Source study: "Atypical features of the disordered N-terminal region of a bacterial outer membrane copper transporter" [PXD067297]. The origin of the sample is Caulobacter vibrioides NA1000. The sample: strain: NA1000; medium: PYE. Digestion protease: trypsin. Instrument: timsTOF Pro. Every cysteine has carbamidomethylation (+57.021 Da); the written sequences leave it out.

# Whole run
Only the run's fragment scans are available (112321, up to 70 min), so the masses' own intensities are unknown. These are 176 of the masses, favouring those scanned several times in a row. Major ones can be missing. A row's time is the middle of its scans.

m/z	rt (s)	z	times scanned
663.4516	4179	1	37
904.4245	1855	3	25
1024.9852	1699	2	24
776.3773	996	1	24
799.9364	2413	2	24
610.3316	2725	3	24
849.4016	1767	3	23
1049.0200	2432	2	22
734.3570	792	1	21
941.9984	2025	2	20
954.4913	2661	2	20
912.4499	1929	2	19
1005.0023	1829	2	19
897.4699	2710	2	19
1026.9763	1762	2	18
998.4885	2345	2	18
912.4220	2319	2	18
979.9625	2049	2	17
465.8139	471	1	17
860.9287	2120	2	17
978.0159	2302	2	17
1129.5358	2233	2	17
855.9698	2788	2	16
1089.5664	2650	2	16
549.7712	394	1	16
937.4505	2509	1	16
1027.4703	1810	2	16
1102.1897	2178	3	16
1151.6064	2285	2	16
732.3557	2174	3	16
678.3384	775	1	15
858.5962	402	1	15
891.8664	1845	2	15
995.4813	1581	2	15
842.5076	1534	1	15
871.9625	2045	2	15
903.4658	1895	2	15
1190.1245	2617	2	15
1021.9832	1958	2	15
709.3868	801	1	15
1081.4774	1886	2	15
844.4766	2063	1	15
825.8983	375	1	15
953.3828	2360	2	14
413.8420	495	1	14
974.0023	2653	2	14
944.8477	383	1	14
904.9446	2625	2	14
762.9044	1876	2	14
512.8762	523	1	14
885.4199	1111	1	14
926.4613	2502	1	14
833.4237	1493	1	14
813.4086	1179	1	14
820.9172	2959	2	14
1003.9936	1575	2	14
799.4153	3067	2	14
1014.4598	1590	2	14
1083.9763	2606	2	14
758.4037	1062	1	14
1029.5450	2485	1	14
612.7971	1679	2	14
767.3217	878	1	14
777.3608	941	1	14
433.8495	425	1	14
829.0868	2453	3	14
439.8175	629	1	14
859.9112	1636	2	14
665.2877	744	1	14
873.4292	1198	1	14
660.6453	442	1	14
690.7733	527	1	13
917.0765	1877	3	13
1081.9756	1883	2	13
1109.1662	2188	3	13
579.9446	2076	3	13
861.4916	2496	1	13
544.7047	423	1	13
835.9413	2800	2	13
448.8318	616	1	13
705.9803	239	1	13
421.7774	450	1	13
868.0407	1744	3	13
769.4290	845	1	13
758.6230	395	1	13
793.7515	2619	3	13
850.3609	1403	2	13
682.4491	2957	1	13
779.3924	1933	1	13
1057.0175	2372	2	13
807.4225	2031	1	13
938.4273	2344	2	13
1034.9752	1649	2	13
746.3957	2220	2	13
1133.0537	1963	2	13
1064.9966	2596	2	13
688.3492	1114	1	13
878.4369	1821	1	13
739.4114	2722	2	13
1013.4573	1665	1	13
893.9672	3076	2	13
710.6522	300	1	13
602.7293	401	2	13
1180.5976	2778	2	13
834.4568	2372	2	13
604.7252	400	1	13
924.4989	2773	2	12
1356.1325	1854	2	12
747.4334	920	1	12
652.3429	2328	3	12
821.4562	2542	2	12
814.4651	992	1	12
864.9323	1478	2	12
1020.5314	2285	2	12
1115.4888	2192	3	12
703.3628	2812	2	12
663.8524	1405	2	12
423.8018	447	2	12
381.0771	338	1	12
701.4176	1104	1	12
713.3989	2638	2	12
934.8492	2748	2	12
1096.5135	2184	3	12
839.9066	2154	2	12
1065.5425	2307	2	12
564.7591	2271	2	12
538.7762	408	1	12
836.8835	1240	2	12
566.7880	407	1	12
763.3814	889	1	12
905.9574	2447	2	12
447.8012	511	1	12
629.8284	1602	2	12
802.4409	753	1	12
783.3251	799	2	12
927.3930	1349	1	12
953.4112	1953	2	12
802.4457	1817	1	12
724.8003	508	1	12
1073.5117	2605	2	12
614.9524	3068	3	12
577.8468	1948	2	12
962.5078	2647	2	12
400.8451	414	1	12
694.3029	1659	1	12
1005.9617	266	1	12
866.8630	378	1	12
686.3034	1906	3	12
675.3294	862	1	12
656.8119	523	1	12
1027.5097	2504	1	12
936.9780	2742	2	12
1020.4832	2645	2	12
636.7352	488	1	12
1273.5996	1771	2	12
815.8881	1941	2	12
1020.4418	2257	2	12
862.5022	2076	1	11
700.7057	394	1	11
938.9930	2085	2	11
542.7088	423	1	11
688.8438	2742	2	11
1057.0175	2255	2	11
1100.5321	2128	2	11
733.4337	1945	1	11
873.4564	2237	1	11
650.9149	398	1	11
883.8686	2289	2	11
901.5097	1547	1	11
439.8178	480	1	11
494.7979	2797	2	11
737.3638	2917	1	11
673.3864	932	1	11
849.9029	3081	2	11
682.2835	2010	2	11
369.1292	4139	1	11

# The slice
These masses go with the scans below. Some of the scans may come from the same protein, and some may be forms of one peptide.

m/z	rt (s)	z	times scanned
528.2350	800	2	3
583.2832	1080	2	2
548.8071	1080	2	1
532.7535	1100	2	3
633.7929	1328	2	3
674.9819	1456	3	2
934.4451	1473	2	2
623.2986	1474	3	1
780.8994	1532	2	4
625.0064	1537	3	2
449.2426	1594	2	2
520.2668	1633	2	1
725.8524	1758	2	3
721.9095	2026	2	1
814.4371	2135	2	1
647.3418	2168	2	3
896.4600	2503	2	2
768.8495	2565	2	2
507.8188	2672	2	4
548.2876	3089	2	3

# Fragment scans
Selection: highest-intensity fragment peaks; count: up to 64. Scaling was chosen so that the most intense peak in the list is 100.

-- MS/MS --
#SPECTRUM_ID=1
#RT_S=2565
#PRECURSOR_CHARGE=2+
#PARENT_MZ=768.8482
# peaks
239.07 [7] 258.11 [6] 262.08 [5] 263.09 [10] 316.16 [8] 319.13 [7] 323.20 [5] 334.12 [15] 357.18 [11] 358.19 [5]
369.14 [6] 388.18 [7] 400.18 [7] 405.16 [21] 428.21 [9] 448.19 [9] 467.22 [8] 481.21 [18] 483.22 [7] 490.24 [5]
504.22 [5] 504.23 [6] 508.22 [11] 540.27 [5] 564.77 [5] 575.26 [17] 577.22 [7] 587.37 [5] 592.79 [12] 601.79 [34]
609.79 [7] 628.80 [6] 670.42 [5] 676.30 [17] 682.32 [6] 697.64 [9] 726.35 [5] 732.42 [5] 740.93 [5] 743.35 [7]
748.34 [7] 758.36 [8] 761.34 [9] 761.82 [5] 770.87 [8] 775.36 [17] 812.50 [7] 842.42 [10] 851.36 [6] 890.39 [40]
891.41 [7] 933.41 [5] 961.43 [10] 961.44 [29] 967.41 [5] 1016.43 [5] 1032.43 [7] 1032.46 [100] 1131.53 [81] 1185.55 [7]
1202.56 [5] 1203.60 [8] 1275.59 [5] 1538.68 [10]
Best candidate: unknown

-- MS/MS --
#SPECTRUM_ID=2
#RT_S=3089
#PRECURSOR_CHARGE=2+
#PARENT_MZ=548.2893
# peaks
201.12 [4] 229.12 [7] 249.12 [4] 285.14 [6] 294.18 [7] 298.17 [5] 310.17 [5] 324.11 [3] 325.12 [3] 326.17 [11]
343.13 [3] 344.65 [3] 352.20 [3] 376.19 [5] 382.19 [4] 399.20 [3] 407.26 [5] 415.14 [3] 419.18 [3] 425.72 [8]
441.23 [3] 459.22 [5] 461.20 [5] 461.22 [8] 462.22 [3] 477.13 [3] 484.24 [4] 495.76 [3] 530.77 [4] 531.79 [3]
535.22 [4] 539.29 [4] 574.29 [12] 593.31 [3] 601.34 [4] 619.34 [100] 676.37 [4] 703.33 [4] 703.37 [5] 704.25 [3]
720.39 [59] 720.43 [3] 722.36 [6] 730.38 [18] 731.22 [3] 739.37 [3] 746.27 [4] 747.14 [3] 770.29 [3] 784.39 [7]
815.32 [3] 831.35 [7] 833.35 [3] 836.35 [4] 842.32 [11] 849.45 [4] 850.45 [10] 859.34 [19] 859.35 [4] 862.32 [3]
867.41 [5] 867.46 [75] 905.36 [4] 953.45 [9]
Best candidate: DLFTPDLFK
Reliability: 99%
Runners-up: none close
From: Protein-L-isoaspartate O-methyltransferase (pcm, B8GX51)
Annotation: 201.12 [a2], 229.12 [b2], 249.12 [int. FT], 294.18 [y2], 310.17 [y5^2], 326.17 [int. PDL], 376.19 [b3], 407.26 [y3], 425.72 [y7-17^2], 459.22 [b4-18], 461.20 [int. FTPD], 574.29 [b5], 601.34 [y5-18], 619.34 [y5], 703.37 [y6-17], 720.39 [y6], 784.39 [b7-18], 849.45 [y7-18], 867.46 [y7]

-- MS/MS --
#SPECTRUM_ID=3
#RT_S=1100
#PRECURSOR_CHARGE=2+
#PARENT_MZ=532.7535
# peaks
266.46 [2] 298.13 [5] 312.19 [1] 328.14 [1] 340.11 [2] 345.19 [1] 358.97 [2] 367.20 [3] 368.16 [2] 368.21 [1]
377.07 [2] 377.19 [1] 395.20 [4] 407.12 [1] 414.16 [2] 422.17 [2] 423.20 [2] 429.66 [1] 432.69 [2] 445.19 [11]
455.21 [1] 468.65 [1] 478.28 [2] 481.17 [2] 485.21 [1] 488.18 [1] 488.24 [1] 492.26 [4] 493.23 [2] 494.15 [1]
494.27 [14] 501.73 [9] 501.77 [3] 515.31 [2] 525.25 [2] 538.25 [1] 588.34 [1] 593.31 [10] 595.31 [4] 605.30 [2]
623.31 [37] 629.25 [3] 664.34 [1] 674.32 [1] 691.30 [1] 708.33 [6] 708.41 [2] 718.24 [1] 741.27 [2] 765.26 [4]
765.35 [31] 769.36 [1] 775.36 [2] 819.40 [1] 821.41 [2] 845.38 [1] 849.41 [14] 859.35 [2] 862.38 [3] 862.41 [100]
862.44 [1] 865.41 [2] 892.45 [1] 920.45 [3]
Best candidate: TTPGDTSMVR
Reliability: 99%
Runners-up: none close
From: 2-dehydro-3-deoxygluconokinase (CCNA_01563, A0A0H3C7R2)
Annotation: 492.26 [y4], 593.31 [y5], 691.30 [y6-17], 708.33 [y6], 765.35 [y7], 845.38 [y8-17], 862.41 [y8]

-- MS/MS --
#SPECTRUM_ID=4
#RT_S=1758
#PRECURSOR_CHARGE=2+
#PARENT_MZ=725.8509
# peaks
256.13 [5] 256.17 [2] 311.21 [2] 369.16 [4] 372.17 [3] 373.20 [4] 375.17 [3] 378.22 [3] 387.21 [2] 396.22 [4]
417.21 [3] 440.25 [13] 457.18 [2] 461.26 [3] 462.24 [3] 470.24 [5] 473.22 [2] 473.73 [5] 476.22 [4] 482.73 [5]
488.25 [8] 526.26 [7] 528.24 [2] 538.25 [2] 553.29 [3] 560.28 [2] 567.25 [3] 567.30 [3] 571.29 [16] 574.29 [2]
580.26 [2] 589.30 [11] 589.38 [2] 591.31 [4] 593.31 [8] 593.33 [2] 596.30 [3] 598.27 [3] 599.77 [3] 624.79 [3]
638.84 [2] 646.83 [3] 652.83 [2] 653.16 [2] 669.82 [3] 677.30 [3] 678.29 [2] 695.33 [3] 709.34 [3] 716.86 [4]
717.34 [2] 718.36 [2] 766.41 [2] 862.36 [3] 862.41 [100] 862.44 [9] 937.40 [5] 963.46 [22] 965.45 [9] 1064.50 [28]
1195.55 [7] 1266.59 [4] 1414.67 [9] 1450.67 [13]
Best candidate: ALAMTTPGDTSMVR
Reliability: 90%
Runners-up: none close
From: 2-dehydro-3-deoxygluconokinase (CCNA_01563, A0A0H3C7R2)
Annotation: 256.13 [int. TPG], 256.17 [b3], 387.21 [b4], 470.24 [b5-18], 473.22 [y9-18^2], 473.73 [y9-17^2], 488.25 [b5], 571.29 [b6-18], 589.30 [b6], 593.31 [y5], 598.27 [y11^2], 624.79 [y12-18^2], 716.86 [parent-18^2], 717.34 [parent-17^2], 862.41 [y8], 963.46 [y9], 1064.50 [y10], 1195.55 [y11], 1266.59 [y12]

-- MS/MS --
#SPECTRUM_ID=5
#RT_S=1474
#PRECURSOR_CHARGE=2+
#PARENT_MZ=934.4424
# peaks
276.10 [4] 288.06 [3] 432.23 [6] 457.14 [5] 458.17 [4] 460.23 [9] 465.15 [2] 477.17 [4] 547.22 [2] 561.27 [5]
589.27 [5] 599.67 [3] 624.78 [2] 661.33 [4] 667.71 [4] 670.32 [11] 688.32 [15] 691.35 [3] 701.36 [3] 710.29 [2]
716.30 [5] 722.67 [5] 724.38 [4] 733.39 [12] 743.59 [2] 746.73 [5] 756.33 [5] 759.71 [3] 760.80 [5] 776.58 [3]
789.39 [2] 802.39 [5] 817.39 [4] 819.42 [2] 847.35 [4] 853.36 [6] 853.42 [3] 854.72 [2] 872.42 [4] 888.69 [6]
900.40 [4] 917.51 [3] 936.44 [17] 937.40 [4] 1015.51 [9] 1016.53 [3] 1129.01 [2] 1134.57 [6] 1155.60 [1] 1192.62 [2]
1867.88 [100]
Best candidate: AGCDQALHPVQQAMVDK
Reliability: 90%
Runners-up: none close
From: Xanthine dehydrogenase small subunit (CCNA_02702, A0A0H3CB95)
Annotation: 589.27 [b11^2], 691.35 [y6], 716.30 [b7], 724.38 [y13-17^2], 802.39 [y7-17], 819.42 [y7], 853.36 [b8], 1015.51 [y9], 1134.57 [y10-18], 1867.88 [parent]

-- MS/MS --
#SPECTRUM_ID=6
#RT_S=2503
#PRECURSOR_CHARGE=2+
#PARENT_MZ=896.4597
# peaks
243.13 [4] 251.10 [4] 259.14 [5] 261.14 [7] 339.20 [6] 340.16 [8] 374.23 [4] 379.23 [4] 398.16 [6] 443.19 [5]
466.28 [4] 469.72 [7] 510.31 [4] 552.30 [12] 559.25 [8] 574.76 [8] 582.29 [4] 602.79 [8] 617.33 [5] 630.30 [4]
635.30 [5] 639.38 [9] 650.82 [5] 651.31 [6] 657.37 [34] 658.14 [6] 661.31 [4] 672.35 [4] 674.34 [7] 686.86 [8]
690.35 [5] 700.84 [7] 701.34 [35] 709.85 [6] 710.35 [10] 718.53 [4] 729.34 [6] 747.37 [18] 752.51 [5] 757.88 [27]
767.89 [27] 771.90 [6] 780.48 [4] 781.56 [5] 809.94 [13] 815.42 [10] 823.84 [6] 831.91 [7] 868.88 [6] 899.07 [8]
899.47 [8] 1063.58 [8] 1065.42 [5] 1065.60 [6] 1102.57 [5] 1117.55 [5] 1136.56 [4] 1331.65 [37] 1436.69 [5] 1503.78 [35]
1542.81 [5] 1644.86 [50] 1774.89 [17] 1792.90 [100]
Best candidate: IGSVDQEHPATPVSLLE
Reliability: 75%
Runners-up: another sequence or form - 25%
From: ABC transporter ATP-binding protein (CCNA_01769, A0A0H3C913), if the peptide is right
Annotation: 243.13 [y2-18], 261.14 [y2], 339.20 [b4-18], 374.23 [y3], 582.29 [b6-18], 639.38 [y6-18], 657.37 [y6], 700.84 [b14-18^2], 701.34 [b14-17^2], 709.85 [b14^2], 710.35 [b14^2 isotope], 729.34 [b7], 757.88 [b15-17^2], 767.89 [y14^2], 1063.58 [y10], 1331.65 [b13], 1644.86 [b16]

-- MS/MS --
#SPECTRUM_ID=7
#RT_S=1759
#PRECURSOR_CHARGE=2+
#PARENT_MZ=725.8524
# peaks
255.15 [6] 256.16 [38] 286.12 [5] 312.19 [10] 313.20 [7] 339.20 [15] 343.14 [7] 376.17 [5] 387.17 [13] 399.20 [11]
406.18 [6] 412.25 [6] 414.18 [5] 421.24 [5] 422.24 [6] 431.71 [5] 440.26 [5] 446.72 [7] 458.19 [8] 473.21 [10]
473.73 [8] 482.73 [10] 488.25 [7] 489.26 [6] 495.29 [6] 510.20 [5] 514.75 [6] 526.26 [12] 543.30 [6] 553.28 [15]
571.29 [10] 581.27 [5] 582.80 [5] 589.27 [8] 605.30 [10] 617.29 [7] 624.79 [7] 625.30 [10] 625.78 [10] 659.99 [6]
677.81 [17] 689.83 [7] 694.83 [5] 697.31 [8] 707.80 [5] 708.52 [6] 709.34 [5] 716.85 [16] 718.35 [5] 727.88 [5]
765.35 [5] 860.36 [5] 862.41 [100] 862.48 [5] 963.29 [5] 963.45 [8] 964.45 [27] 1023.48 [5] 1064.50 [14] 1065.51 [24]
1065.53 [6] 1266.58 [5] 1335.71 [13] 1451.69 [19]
The same precursor as scan 4 and at about the same time. The peaks in common include scan 4's b5, y8, y9, y10 and y12.
Best candidate: ALAMTTPGDTSMVR
Reliability: 90%
Runners-up: none close
From: 2-dehydro-3-deoxygluconokinase (CCNA_01563, A0A0H3C7R2)
Annotation: 431.71 [y8^2], 458.19 [int. PGDTS], 488.25 [b5], 571.29 [b6-18], 589.27 [y11-18^2], 624.79 [y12-18^2], 716.85 [parent-18^2], 765.35 [y7], 862.41 [y8], 963.45 [y9], 1064.50 [y10], 1266.58 [y12]

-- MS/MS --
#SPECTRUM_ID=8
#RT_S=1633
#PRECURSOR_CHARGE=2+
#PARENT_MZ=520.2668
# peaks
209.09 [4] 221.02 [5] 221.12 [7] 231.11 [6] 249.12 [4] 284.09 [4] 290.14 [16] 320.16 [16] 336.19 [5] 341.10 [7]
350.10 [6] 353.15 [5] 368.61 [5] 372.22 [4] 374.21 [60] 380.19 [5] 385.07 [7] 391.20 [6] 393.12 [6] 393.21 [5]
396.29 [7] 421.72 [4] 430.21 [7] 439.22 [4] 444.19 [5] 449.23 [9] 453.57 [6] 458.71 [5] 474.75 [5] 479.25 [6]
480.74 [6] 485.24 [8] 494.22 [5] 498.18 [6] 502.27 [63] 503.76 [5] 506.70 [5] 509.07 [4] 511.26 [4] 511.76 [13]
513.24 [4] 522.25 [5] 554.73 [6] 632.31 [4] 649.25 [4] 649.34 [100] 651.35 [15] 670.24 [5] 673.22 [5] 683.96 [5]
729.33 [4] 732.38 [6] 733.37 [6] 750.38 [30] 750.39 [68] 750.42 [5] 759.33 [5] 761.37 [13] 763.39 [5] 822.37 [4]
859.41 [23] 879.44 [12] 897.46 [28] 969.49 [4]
Best candidate: AAFTFQGAAR
Reliability: 99%
Runners-up: none close
From: Cytosolic protein (CCNA_01219, A0A0H3C6T2)
Annotation: 249.12 [int. FT], 320.16 [int. AFT], 374.21 [y4], 391.20 [b4], 449.23 [y8^2], 485.24 [y5-17], 502.27 [y5], 511.26 [parent-18^2], 632.31 [y6-17], 649.34 [y6], 732.38 [y7-18], 733.37 [y7-17], 750.39 [y7], 879.44 [y8-18], 897.46 [y8]

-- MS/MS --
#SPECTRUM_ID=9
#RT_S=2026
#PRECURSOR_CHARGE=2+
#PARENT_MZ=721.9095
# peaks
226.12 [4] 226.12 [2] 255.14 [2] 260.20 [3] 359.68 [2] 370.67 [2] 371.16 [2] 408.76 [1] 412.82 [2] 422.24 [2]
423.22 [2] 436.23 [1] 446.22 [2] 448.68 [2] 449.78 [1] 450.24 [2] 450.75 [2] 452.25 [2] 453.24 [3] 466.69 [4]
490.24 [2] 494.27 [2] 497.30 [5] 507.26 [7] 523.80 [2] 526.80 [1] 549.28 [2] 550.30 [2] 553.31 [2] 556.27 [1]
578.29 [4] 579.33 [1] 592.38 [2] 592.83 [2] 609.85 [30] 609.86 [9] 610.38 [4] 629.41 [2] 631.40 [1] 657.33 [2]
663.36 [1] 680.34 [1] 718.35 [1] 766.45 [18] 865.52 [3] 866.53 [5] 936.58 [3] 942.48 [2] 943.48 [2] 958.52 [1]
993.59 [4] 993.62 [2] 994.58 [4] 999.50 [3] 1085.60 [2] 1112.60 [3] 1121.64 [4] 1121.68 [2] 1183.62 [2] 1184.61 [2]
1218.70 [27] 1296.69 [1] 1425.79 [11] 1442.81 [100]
Best candidate: [Gln->pyro-Glu]-QLPQGAVHQGLALK
Reliability: 99%
Runners-up: none close
From: 23S rRNA Gm2251 methyltransferase (CCNA_01297, A0A0H3C674)
Annotation: 260.20 [y2], 422.24 [a4], 436.23 [int. AVHQ], 450.24 [b4], 453.24 [int. PQGAV], 490.24 [b5-17], 497.30 [y10^2], 507.26 [b5], 550.30 [a6], 578.29 [b6], 609.85 [y12^2], 766.45 [y7], 865.52 [y8], 936.58 [y9], 942.48 [b9], 993.59 [y10], 999.50 [b10], 1112.60 [b11], 1121.64 [y11], 1183.62 [b12], 1184.61 [b12 isotope], 1218.70 [y12], 1296.69 [b13], 1442.81 [parent]

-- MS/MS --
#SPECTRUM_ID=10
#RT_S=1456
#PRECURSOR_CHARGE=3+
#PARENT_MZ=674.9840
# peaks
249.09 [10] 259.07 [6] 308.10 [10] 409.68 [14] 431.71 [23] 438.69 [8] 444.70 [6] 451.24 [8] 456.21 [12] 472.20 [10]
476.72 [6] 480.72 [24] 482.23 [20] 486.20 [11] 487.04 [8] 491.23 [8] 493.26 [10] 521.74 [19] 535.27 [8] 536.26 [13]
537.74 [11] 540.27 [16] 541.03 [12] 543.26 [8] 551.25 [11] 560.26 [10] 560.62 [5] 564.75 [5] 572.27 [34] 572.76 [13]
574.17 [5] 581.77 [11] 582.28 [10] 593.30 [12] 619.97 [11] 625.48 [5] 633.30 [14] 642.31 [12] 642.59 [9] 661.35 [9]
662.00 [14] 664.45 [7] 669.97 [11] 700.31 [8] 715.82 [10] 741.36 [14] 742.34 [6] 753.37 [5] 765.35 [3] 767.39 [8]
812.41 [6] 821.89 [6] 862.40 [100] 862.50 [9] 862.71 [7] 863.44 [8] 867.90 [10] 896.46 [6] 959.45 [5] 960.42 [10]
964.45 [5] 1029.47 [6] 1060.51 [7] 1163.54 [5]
Compared with scan 7, this peptide measures about 572.24 Da heavier. Shared peaks include scan 7's y7, y8 and y8^2.
Best candidate: YGAAHGALAM[Oxidation]TTPGDTSMVR
Reliability: 90%
Runners-up: none close
From: 2-dehydro-3-deoxygluconokinase (CCNA_01563, A0A0H3C7R2)
Annotation: 431.71 [y8^2], 482.23 [y9^2], 521.74 [b11-18^2], 572.27 [b12-18^2], 593.30 [y5], 715.82 [b15^2], 741.36 [b8], 765.35 [y7], 812.41 [b9], 821.89 [y16-18^2], 862.40 [y8], 959.45 [b10]

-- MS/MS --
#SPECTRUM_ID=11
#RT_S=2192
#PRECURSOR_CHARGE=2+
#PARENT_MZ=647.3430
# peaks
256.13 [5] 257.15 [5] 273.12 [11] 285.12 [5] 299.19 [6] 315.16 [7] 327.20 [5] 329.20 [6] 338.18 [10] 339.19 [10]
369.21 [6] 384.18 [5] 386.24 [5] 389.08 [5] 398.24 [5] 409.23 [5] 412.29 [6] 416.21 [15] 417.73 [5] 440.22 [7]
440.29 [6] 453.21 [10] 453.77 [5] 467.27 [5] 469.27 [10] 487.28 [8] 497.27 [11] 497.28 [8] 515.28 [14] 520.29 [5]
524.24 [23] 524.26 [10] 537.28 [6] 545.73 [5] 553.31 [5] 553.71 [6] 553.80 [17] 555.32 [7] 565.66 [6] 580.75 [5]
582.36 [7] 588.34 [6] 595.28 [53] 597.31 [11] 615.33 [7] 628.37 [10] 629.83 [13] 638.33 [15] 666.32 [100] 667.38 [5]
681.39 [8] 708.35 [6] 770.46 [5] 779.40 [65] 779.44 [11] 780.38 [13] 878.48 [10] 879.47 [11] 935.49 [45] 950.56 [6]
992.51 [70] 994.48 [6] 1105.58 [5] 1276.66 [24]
Best candidate: TSIGGVLAAADYR
Reliability: 99%
Runners-up: none close
From: ThiJ/PfpI family (CCNA_02264, A0A0H3C9E3)
Annotation: 315.16 [int. SIGG], 327.20 [int. IGGV], 338.18 [y2], 416.21 [b5], 453.21 [y3], 487.28 [a6], 497.27 [b6-18], 515.28 [b6], 524.24 [y4], 553.31 [y11^2], 595.28 [y5], 628.37 [b7], 638.33 [parent-18^2], 666.32 [y6], 681.39 [b8-18], 779.40 [y7], 878.48 [y8], 935.49 [y9], 992.51 [y10]

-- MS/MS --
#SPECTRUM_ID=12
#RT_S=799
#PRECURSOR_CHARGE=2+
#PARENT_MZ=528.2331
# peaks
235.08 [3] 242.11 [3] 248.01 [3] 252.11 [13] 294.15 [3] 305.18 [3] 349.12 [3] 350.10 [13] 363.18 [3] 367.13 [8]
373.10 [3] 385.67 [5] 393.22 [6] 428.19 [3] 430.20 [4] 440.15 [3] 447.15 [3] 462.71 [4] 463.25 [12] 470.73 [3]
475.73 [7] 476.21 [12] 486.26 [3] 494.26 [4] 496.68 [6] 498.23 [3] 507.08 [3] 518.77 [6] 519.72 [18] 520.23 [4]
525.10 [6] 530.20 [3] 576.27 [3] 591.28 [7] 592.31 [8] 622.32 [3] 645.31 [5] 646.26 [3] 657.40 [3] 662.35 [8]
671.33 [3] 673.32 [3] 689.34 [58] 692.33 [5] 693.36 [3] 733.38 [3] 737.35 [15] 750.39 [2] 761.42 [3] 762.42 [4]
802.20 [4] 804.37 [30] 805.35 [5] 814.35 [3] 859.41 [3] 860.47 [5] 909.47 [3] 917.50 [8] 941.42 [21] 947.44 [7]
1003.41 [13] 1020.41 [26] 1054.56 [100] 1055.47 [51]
Best candidate: NHDPTQGMR
Reliability: 95%
Runners-up: none close
From: Peptide methionine sulfoxide reductase MsrA 1 (msrA1, Q9A9I6)
Annotation: 235.08 [b2-17], 252.11 [b2], 349.12 [b3-18], 350.10 [b3-17], 363.18 [y3], 367.13 [b3], 447.15 [b4-17], 519.72 [parent-17^2], 671.33 [y6-18], 689.34 [y6], 804.37 [y7], 941.42 [y8], 1055.47 [parent]

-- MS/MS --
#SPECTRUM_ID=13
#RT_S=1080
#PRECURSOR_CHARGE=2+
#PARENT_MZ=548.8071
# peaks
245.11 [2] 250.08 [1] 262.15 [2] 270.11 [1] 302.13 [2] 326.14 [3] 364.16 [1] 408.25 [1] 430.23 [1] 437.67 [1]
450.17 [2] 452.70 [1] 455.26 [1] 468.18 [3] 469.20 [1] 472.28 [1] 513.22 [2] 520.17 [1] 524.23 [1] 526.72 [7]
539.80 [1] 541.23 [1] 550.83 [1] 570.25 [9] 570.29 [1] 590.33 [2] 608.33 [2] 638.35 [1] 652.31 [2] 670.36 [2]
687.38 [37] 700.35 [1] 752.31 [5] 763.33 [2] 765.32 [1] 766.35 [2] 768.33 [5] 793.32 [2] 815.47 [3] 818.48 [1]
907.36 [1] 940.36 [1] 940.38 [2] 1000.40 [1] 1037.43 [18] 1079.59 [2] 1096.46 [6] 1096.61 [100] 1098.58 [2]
Best candidate: [Gln->pyro-Glu]-QAVKPTQVSR
Reliability: 99%
Runners-up: none close
From: ABC transporter ATP-binding protein (CCNA_01769, A0A0H3C913)
Annotation: 262.15 [y2], 539.80 [parent-18^2], 590.33 [y5], 608.33 [b6], 670.36 [y6-17], 687.38 [y6], 815.47 [y7], 1096.61 [parent]

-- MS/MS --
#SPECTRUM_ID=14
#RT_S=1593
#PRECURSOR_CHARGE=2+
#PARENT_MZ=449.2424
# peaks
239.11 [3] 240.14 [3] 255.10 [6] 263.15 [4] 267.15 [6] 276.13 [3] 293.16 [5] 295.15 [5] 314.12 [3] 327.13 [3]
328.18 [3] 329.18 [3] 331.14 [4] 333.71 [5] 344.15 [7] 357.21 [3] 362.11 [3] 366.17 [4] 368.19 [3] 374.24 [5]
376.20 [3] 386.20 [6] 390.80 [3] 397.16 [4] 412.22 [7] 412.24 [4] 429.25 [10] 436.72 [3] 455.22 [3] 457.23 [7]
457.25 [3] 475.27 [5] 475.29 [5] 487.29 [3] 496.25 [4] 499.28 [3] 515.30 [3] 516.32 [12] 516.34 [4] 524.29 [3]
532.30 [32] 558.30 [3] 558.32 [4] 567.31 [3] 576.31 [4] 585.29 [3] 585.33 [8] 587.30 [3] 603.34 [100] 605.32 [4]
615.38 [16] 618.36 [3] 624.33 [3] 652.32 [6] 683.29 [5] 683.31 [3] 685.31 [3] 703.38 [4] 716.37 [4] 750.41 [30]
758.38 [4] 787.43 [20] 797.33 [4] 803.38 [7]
Best candidate: unassigned

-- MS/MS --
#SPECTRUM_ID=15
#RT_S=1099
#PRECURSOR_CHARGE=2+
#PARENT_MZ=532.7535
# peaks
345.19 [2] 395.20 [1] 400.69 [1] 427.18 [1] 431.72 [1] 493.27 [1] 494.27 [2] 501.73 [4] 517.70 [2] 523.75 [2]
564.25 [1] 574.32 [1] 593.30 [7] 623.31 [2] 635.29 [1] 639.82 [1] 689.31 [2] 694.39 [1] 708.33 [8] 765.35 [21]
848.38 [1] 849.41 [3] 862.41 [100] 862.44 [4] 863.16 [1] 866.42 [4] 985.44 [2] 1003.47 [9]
Same precursor as scan 3 and at about the same time. The peaks in common include that scan's y5, y6, y7 and y8.
Best candidate: TTPGDTSMVR
Reliability: 85%
Runners-up: another sequence or form - 15%
From: 2-dehydro-3-deoxygluconokinase (CCNA_01563, A0A0H3C7R2)
Annotation: 523.75 [parent-18^2], 593.30 [y5], 708.33 [y6], 765.35 [y7], 862.41 [y8]

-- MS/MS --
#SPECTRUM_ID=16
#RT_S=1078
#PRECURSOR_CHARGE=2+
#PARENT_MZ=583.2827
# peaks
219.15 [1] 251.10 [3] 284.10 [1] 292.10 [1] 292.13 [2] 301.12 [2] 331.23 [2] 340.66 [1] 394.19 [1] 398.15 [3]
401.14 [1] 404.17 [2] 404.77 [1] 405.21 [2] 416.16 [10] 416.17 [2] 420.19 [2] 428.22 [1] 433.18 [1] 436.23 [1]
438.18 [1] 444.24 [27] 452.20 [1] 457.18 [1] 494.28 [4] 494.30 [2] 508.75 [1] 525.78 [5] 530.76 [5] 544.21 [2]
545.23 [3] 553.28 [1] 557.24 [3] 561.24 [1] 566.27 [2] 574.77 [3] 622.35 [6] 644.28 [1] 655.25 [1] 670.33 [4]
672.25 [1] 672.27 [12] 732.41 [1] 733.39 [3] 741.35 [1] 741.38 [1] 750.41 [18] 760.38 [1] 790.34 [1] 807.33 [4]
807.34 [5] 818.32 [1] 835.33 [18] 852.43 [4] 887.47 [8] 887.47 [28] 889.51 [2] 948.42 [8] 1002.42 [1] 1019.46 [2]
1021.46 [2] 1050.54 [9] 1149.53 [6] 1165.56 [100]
Best candidate: DYHQQYLAK
Reliability: 99%
Runners-up: none close
From: Peptide methionine sulfoxide reductase MsrA 1 (msrA1, Q9A9I6)
Annotation: 251.10 [a2], 292.13 [int. QY], 331.23 [y3], 398.15 [b3-18], 416.16 [b3], 420.19 [int. QQY], 444.24 [y7^2], 494.30 [y4], 525.78 [y8^2], 544.21 [b4], 557.24 [int. YHQQ], 574.77 [parent-17^2], 622.35 [y5], 655.25 [b5-17], 672.27 [b5], 733.39 [y6-17], 750.41 [y6], 807.34 [a6], 835.33 [b6], 887.47 [y7], 948.42 [b7], 1002.42 [b8-17], 1019.46 [b8], 1050.54 [y8], 1165.56 [parent]

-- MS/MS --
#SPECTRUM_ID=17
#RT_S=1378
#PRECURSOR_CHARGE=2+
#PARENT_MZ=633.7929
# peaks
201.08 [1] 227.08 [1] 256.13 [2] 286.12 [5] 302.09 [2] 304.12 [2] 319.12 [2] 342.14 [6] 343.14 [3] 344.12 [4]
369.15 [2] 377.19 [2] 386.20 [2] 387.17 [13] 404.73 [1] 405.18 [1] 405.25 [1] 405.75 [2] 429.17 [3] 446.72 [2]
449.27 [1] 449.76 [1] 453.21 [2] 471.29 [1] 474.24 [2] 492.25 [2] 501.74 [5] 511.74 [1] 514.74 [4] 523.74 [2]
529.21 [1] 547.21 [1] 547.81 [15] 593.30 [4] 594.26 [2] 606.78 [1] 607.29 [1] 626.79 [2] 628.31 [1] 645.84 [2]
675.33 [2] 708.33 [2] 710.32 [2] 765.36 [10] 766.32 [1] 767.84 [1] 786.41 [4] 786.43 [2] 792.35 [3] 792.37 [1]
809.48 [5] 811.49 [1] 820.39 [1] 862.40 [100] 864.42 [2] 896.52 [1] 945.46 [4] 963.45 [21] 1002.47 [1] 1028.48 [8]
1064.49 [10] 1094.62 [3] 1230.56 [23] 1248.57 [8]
Compared with scan 4, this peptide measures about 184.12 Da lighter. Shared peaks include that scan's y5, y8, y9 and y10. Shifted by that mass: that scan's b6 to 405.18 (b4 here).
Best candidate: AMTTPGDTSMVR
Reliability: 99%
Runners-up: none close
From: 2-dehydro-3-deoxygluconokinase (CCNA_01563, A0A0H3C7R2)
Annotation: 256.13 [int. TPG], 286.12 [b3-18], 387.17 [b4-18], 405.18 [b4], 492.25 [y4], 523.74 [y10-18^2], 593.30 [y5], 708.33 [y6], 765.36 [y7], 862.40 [y8], 945.46 [y9-18], 963.45 [y9], 1064.49 [y10]

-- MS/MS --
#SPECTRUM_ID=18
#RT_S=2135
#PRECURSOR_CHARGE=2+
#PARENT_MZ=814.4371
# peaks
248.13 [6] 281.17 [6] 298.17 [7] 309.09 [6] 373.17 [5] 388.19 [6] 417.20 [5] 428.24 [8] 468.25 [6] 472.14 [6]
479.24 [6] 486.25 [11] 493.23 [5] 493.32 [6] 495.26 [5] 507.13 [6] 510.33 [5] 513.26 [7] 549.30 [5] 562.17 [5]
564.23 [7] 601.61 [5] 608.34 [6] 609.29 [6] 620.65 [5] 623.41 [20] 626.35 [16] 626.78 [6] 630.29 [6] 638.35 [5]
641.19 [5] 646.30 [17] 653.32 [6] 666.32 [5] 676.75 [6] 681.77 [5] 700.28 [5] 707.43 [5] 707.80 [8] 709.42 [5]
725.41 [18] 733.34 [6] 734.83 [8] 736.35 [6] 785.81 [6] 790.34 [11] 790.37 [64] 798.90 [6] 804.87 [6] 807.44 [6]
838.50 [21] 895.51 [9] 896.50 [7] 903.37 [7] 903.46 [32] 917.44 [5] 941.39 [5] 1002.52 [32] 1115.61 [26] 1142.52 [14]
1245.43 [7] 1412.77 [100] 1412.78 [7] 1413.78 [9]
Best candidate: SQPTVLVLGSEGEGVR
Reliability: 90%
Runners-up: none close
From: 23S rRNA Gm2251 methyltransferase (CCNA_01297, A0A0H3C674)
Annotation: 298.17 [int. PTV], 495.26 [b5-18], 513.26 [b5], 549.30 [y11-18^2], 608.34 [b6-18], 623.41 [int. PTVLVL], 626.35 [b6], 646.30 [y6], 725.41 [b7], 733.34 [y7], 790.37 [y8], 838.50 [b8], 895.51 [b9], 903.46 [y9], 1002.52 [y10], 1115.61 [y11], 1412.77 [y14], 1413.78 [y14 isotope]

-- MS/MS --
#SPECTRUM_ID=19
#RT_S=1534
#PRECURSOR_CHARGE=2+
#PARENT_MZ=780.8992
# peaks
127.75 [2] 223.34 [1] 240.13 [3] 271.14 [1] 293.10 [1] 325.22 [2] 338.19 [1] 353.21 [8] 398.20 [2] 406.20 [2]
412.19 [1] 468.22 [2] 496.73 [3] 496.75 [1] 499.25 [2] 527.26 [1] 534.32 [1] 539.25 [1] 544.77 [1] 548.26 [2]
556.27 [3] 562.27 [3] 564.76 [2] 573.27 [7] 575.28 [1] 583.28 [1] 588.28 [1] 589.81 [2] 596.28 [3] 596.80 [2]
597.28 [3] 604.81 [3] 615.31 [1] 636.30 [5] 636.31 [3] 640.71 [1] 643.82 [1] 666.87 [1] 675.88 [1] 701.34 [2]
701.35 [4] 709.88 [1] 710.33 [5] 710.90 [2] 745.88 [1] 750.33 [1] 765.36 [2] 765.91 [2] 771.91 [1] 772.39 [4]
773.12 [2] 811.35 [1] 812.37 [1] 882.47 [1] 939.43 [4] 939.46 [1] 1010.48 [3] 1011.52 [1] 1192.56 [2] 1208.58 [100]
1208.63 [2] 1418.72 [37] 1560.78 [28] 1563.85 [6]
Best candidate: AAPIPTAQTHFVNGH
Reliability: 99%
Runners-up: none close
From: Peptide methionine sulfoxide reductase MsrA 1 (msrA1, Q9A9I6)
Annotation: 271.14 [int. VNG], 398.20 [int. PTAQ], 406.20 [y7^2], 496.73 [y9-18^2], 499.25 [int. PTAQT], 556.27 [y10^2], 573.27 [y5], 596.28 [y11-17^2], 701.35 [y13-17^2], 710.33 [y6], 939.43 [y8], 1010.48 [y9], 1208.58 [y11], 1418.72 [y13], 1560.78 [parent]

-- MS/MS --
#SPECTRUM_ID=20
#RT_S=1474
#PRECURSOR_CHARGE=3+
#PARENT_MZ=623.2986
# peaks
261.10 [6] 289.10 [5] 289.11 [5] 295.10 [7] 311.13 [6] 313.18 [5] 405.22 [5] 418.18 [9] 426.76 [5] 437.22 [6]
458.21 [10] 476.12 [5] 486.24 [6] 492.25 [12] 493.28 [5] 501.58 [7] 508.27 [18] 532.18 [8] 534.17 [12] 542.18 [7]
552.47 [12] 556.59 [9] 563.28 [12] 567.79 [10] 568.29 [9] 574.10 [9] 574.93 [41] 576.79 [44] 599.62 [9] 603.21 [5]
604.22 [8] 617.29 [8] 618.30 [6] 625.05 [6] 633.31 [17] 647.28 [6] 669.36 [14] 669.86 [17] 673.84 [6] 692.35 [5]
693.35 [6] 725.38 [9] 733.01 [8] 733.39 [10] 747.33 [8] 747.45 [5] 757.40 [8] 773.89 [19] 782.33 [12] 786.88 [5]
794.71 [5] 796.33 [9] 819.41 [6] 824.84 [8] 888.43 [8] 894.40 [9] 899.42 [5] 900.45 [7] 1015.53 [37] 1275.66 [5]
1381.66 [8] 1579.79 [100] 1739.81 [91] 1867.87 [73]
Best candidate: AGCDQALHPVQQAMVDK
Reliability: 99%
Runners-up: none close
From: Xanthine dehydrogenase small subunit (CCNA_02702, A0A0H3CB95)
Annotation: 261.10 [a3], 289.10 [b3], 418.18 [b8-18^2], 492.25 [y4], 508.27 [y9^2], 532.18 [b5], 563.28 [y5], 567.79 [y10-18^2], 568.29 [y10-17^2], 576.79 [y10^2], 599.62 [y16^3], 603.21 [b6], 617.29 [parent-18^3], 819.41 [y7], 900.45 [y8-18], 1015.53 [y9], 1579.79 [y14], 1739.81 [y15], 1867.87 [parent]

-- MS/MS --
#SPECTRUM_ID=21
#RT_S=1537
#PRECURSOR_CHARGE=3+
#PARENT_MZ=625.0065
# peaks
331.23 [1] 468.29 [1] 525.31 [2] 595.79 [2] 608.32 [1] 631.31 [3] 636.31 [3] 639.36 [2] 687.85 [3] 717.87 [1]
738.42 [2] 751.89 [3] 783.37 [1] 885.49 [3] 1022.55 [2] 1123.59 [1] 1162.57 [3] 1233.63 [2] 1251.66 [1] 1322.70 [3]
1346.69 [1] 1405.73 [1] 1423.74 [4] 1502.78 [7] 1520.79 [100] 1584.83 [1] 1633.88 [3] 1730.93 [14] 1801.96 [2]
Compared with scan 19, this peptide measures about 312.21 Da heavier. Shifted by that mass: that scan's y5 to 885.49 (y8 here), y6 to 1022.55 (y9 here), y8 to 1251.66 (y11 here), y9 to 1322.70 (y12 here), y11 to 1520.79 (y14 here).
Best candidate: AAPIPTAQTHFVNGHALK
Reliability: 99%
Runners-up: none close
From: Peptide methionine sulfoxide reductase MsrA 1 (msrA1, Q9A9I6)
Annotation: 331.23 [y3], 468.29 [y4], 525.31 [y5], 636.31 [int. PTAQTH], 639.36 [y6], 738.42 [y7], 751.89 [y14-18^2], 885.49 [y8], 1022.55 [y9], 1123.59 [y10], 1251.66 [y11], 1322.70 [y12], 1405.73 [b14], 1423.74 [y13], 1502.78 [y14-18], 1520.79 [y14], 1633.88 [y15], 1730.93 [y16], 1801.96 [y17]

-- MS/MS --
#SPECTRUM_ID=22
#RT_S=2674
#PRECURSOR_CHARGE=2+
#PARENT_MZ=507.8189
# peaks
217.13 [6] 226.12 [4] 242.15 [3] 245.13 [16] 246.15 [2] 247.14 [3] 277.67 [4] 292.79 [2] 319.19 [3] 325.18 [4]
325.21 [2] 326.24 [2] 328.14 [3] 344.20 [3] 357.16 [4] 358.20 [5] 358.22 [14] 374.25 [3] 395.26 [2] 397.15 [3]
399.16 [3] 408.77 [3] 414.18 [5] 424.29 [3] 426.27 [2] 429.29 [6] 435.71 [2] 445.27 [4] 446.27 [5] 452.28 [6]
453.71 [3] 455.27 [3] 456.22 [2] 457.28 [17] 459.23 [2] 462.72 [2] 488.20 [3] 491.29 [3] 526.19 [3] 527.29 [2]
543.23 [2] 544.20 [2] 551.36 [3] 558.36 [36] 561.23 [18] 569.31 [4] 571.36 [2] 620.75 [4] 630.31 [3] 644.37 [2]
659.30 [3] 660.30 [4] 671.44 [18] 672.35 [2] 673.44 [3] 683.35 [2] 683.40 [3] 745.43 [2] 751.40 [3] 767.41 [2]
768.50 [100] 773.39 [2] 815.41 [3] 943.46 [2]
Best candidate: FVPLLAGVAK
Reliability: 99%
Runners-up: none close
From: Protein-L-isoaspartate O-methyltransferase (pcm, B8GX51)
Annotation: 242.15 [int. LAG], 247.14 [b2], 344.20 [b3], 374.25 [y4], 445.27 [y5], 452.28 [int. PLLAG], 457.28 [b4], 558.36 [y6], 671.44 [y7], 768.50 [y8]

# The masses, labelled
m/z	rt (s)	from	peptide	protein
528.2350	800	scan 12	NHDPTQGMR	msrA1
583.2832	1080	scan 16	DYHQQYLAK	msrA1
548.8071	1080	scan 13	[Gln->pyro-Glu]-QAVKPTQVSR	ABC transporter ATP-binding protein (A0A0H3C913)
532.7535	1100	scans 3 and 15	TTPGDTSMVR	2-dehydro-3-deoxygluconokinase (A0A0H3C7R2)
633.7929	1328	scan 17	AMTTPGDTSMVR	2-dehydro-3-deoxygluconokinase (A0A0H3C7R2)
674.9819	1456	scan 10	YGAAHGALAM[Oxidation]TTPGDTSMVR	2-dehydro-3-deoxygluconokinase (A0A0H3C7R2)
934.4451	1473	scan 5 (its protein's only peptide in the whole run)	AGCDQALHPVQQAMVDK	Xanthine dehydrogenase small subunit (A0A0H3CB95) (rests on one peptide)
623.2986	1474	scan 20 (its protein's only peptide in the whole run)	AGCDQALHPVQQAMVDK	Xanthine dehydrogenase small subunit (A0A0H3CB95) (rests on one peptide)
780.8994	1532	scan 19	AAPIPTAQTHFVNGH	msrA1
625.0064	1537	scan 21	AAPIPTAQTHFVNGHALK	msrA1
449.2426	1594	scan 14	unknown	-
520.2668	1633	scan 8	AAFTFQGAAR	Cytosolic protein (A0A0H3C6T2)
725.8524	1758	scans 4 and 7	ALAMTTPGDTSMVR	2-dehydro-3-deoxygluconokinase (A0A0H3C7R2)
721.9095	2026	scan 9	[Gln->pyro-Glu]-QLPQGAVHQGLALK	23S rRNA Gm2251 methyltransferase (A0A0H3C674)
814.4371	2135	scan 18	SQPTVLVLGSEGEGVR	23S rRNA Gm2251 methyltransferase (A0A0H3C674)
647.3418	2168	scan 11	TSIGGVLAAADYR	ThiJ/PfpI family (A0A0H3C9E3)
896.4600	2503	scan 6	IGSVDQEHPATPVSLLE (uncertain)	ABC transporter ATP-binding protein (A0A0H3C913), if the peptide is right
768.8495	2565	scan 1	unknown	-
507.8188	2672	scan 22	FVPLLAGVAK	pcm
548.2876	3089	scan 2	DLFTPDLFK	pcm

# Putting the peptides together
- Scans 2 and 22: 2 peptides of Protein-L-isoaspartate O-methyltransferase (pcm, B8GX51). These scans cover residues 43-51 and 211-220 of its 222 residues.
- Scans 3, 4, 7, 10, 15 and 17: 4 peptides of 2-dehydro-3-deoxygluconokinase (CCNA_01563, A0A0H3C7R2). These scans cover residues 332-351 of its 368 residues.
- Scans 9 and 18: 2 peptides of 23S rRNA Gm2251 methyltransferase (CCNA_01297, A0A0H3C674). These scans cover residues 93-106 and 217-232 of its 278 residues.
- Scans 12, 16, 19 and 21: 4 peptides of Peptide methionine sulfoxide reductase MsrA 1 (msrA1, Q9A9I6). These scans cover residues 21-38, 120-128 and 186-194 of its 217 residues.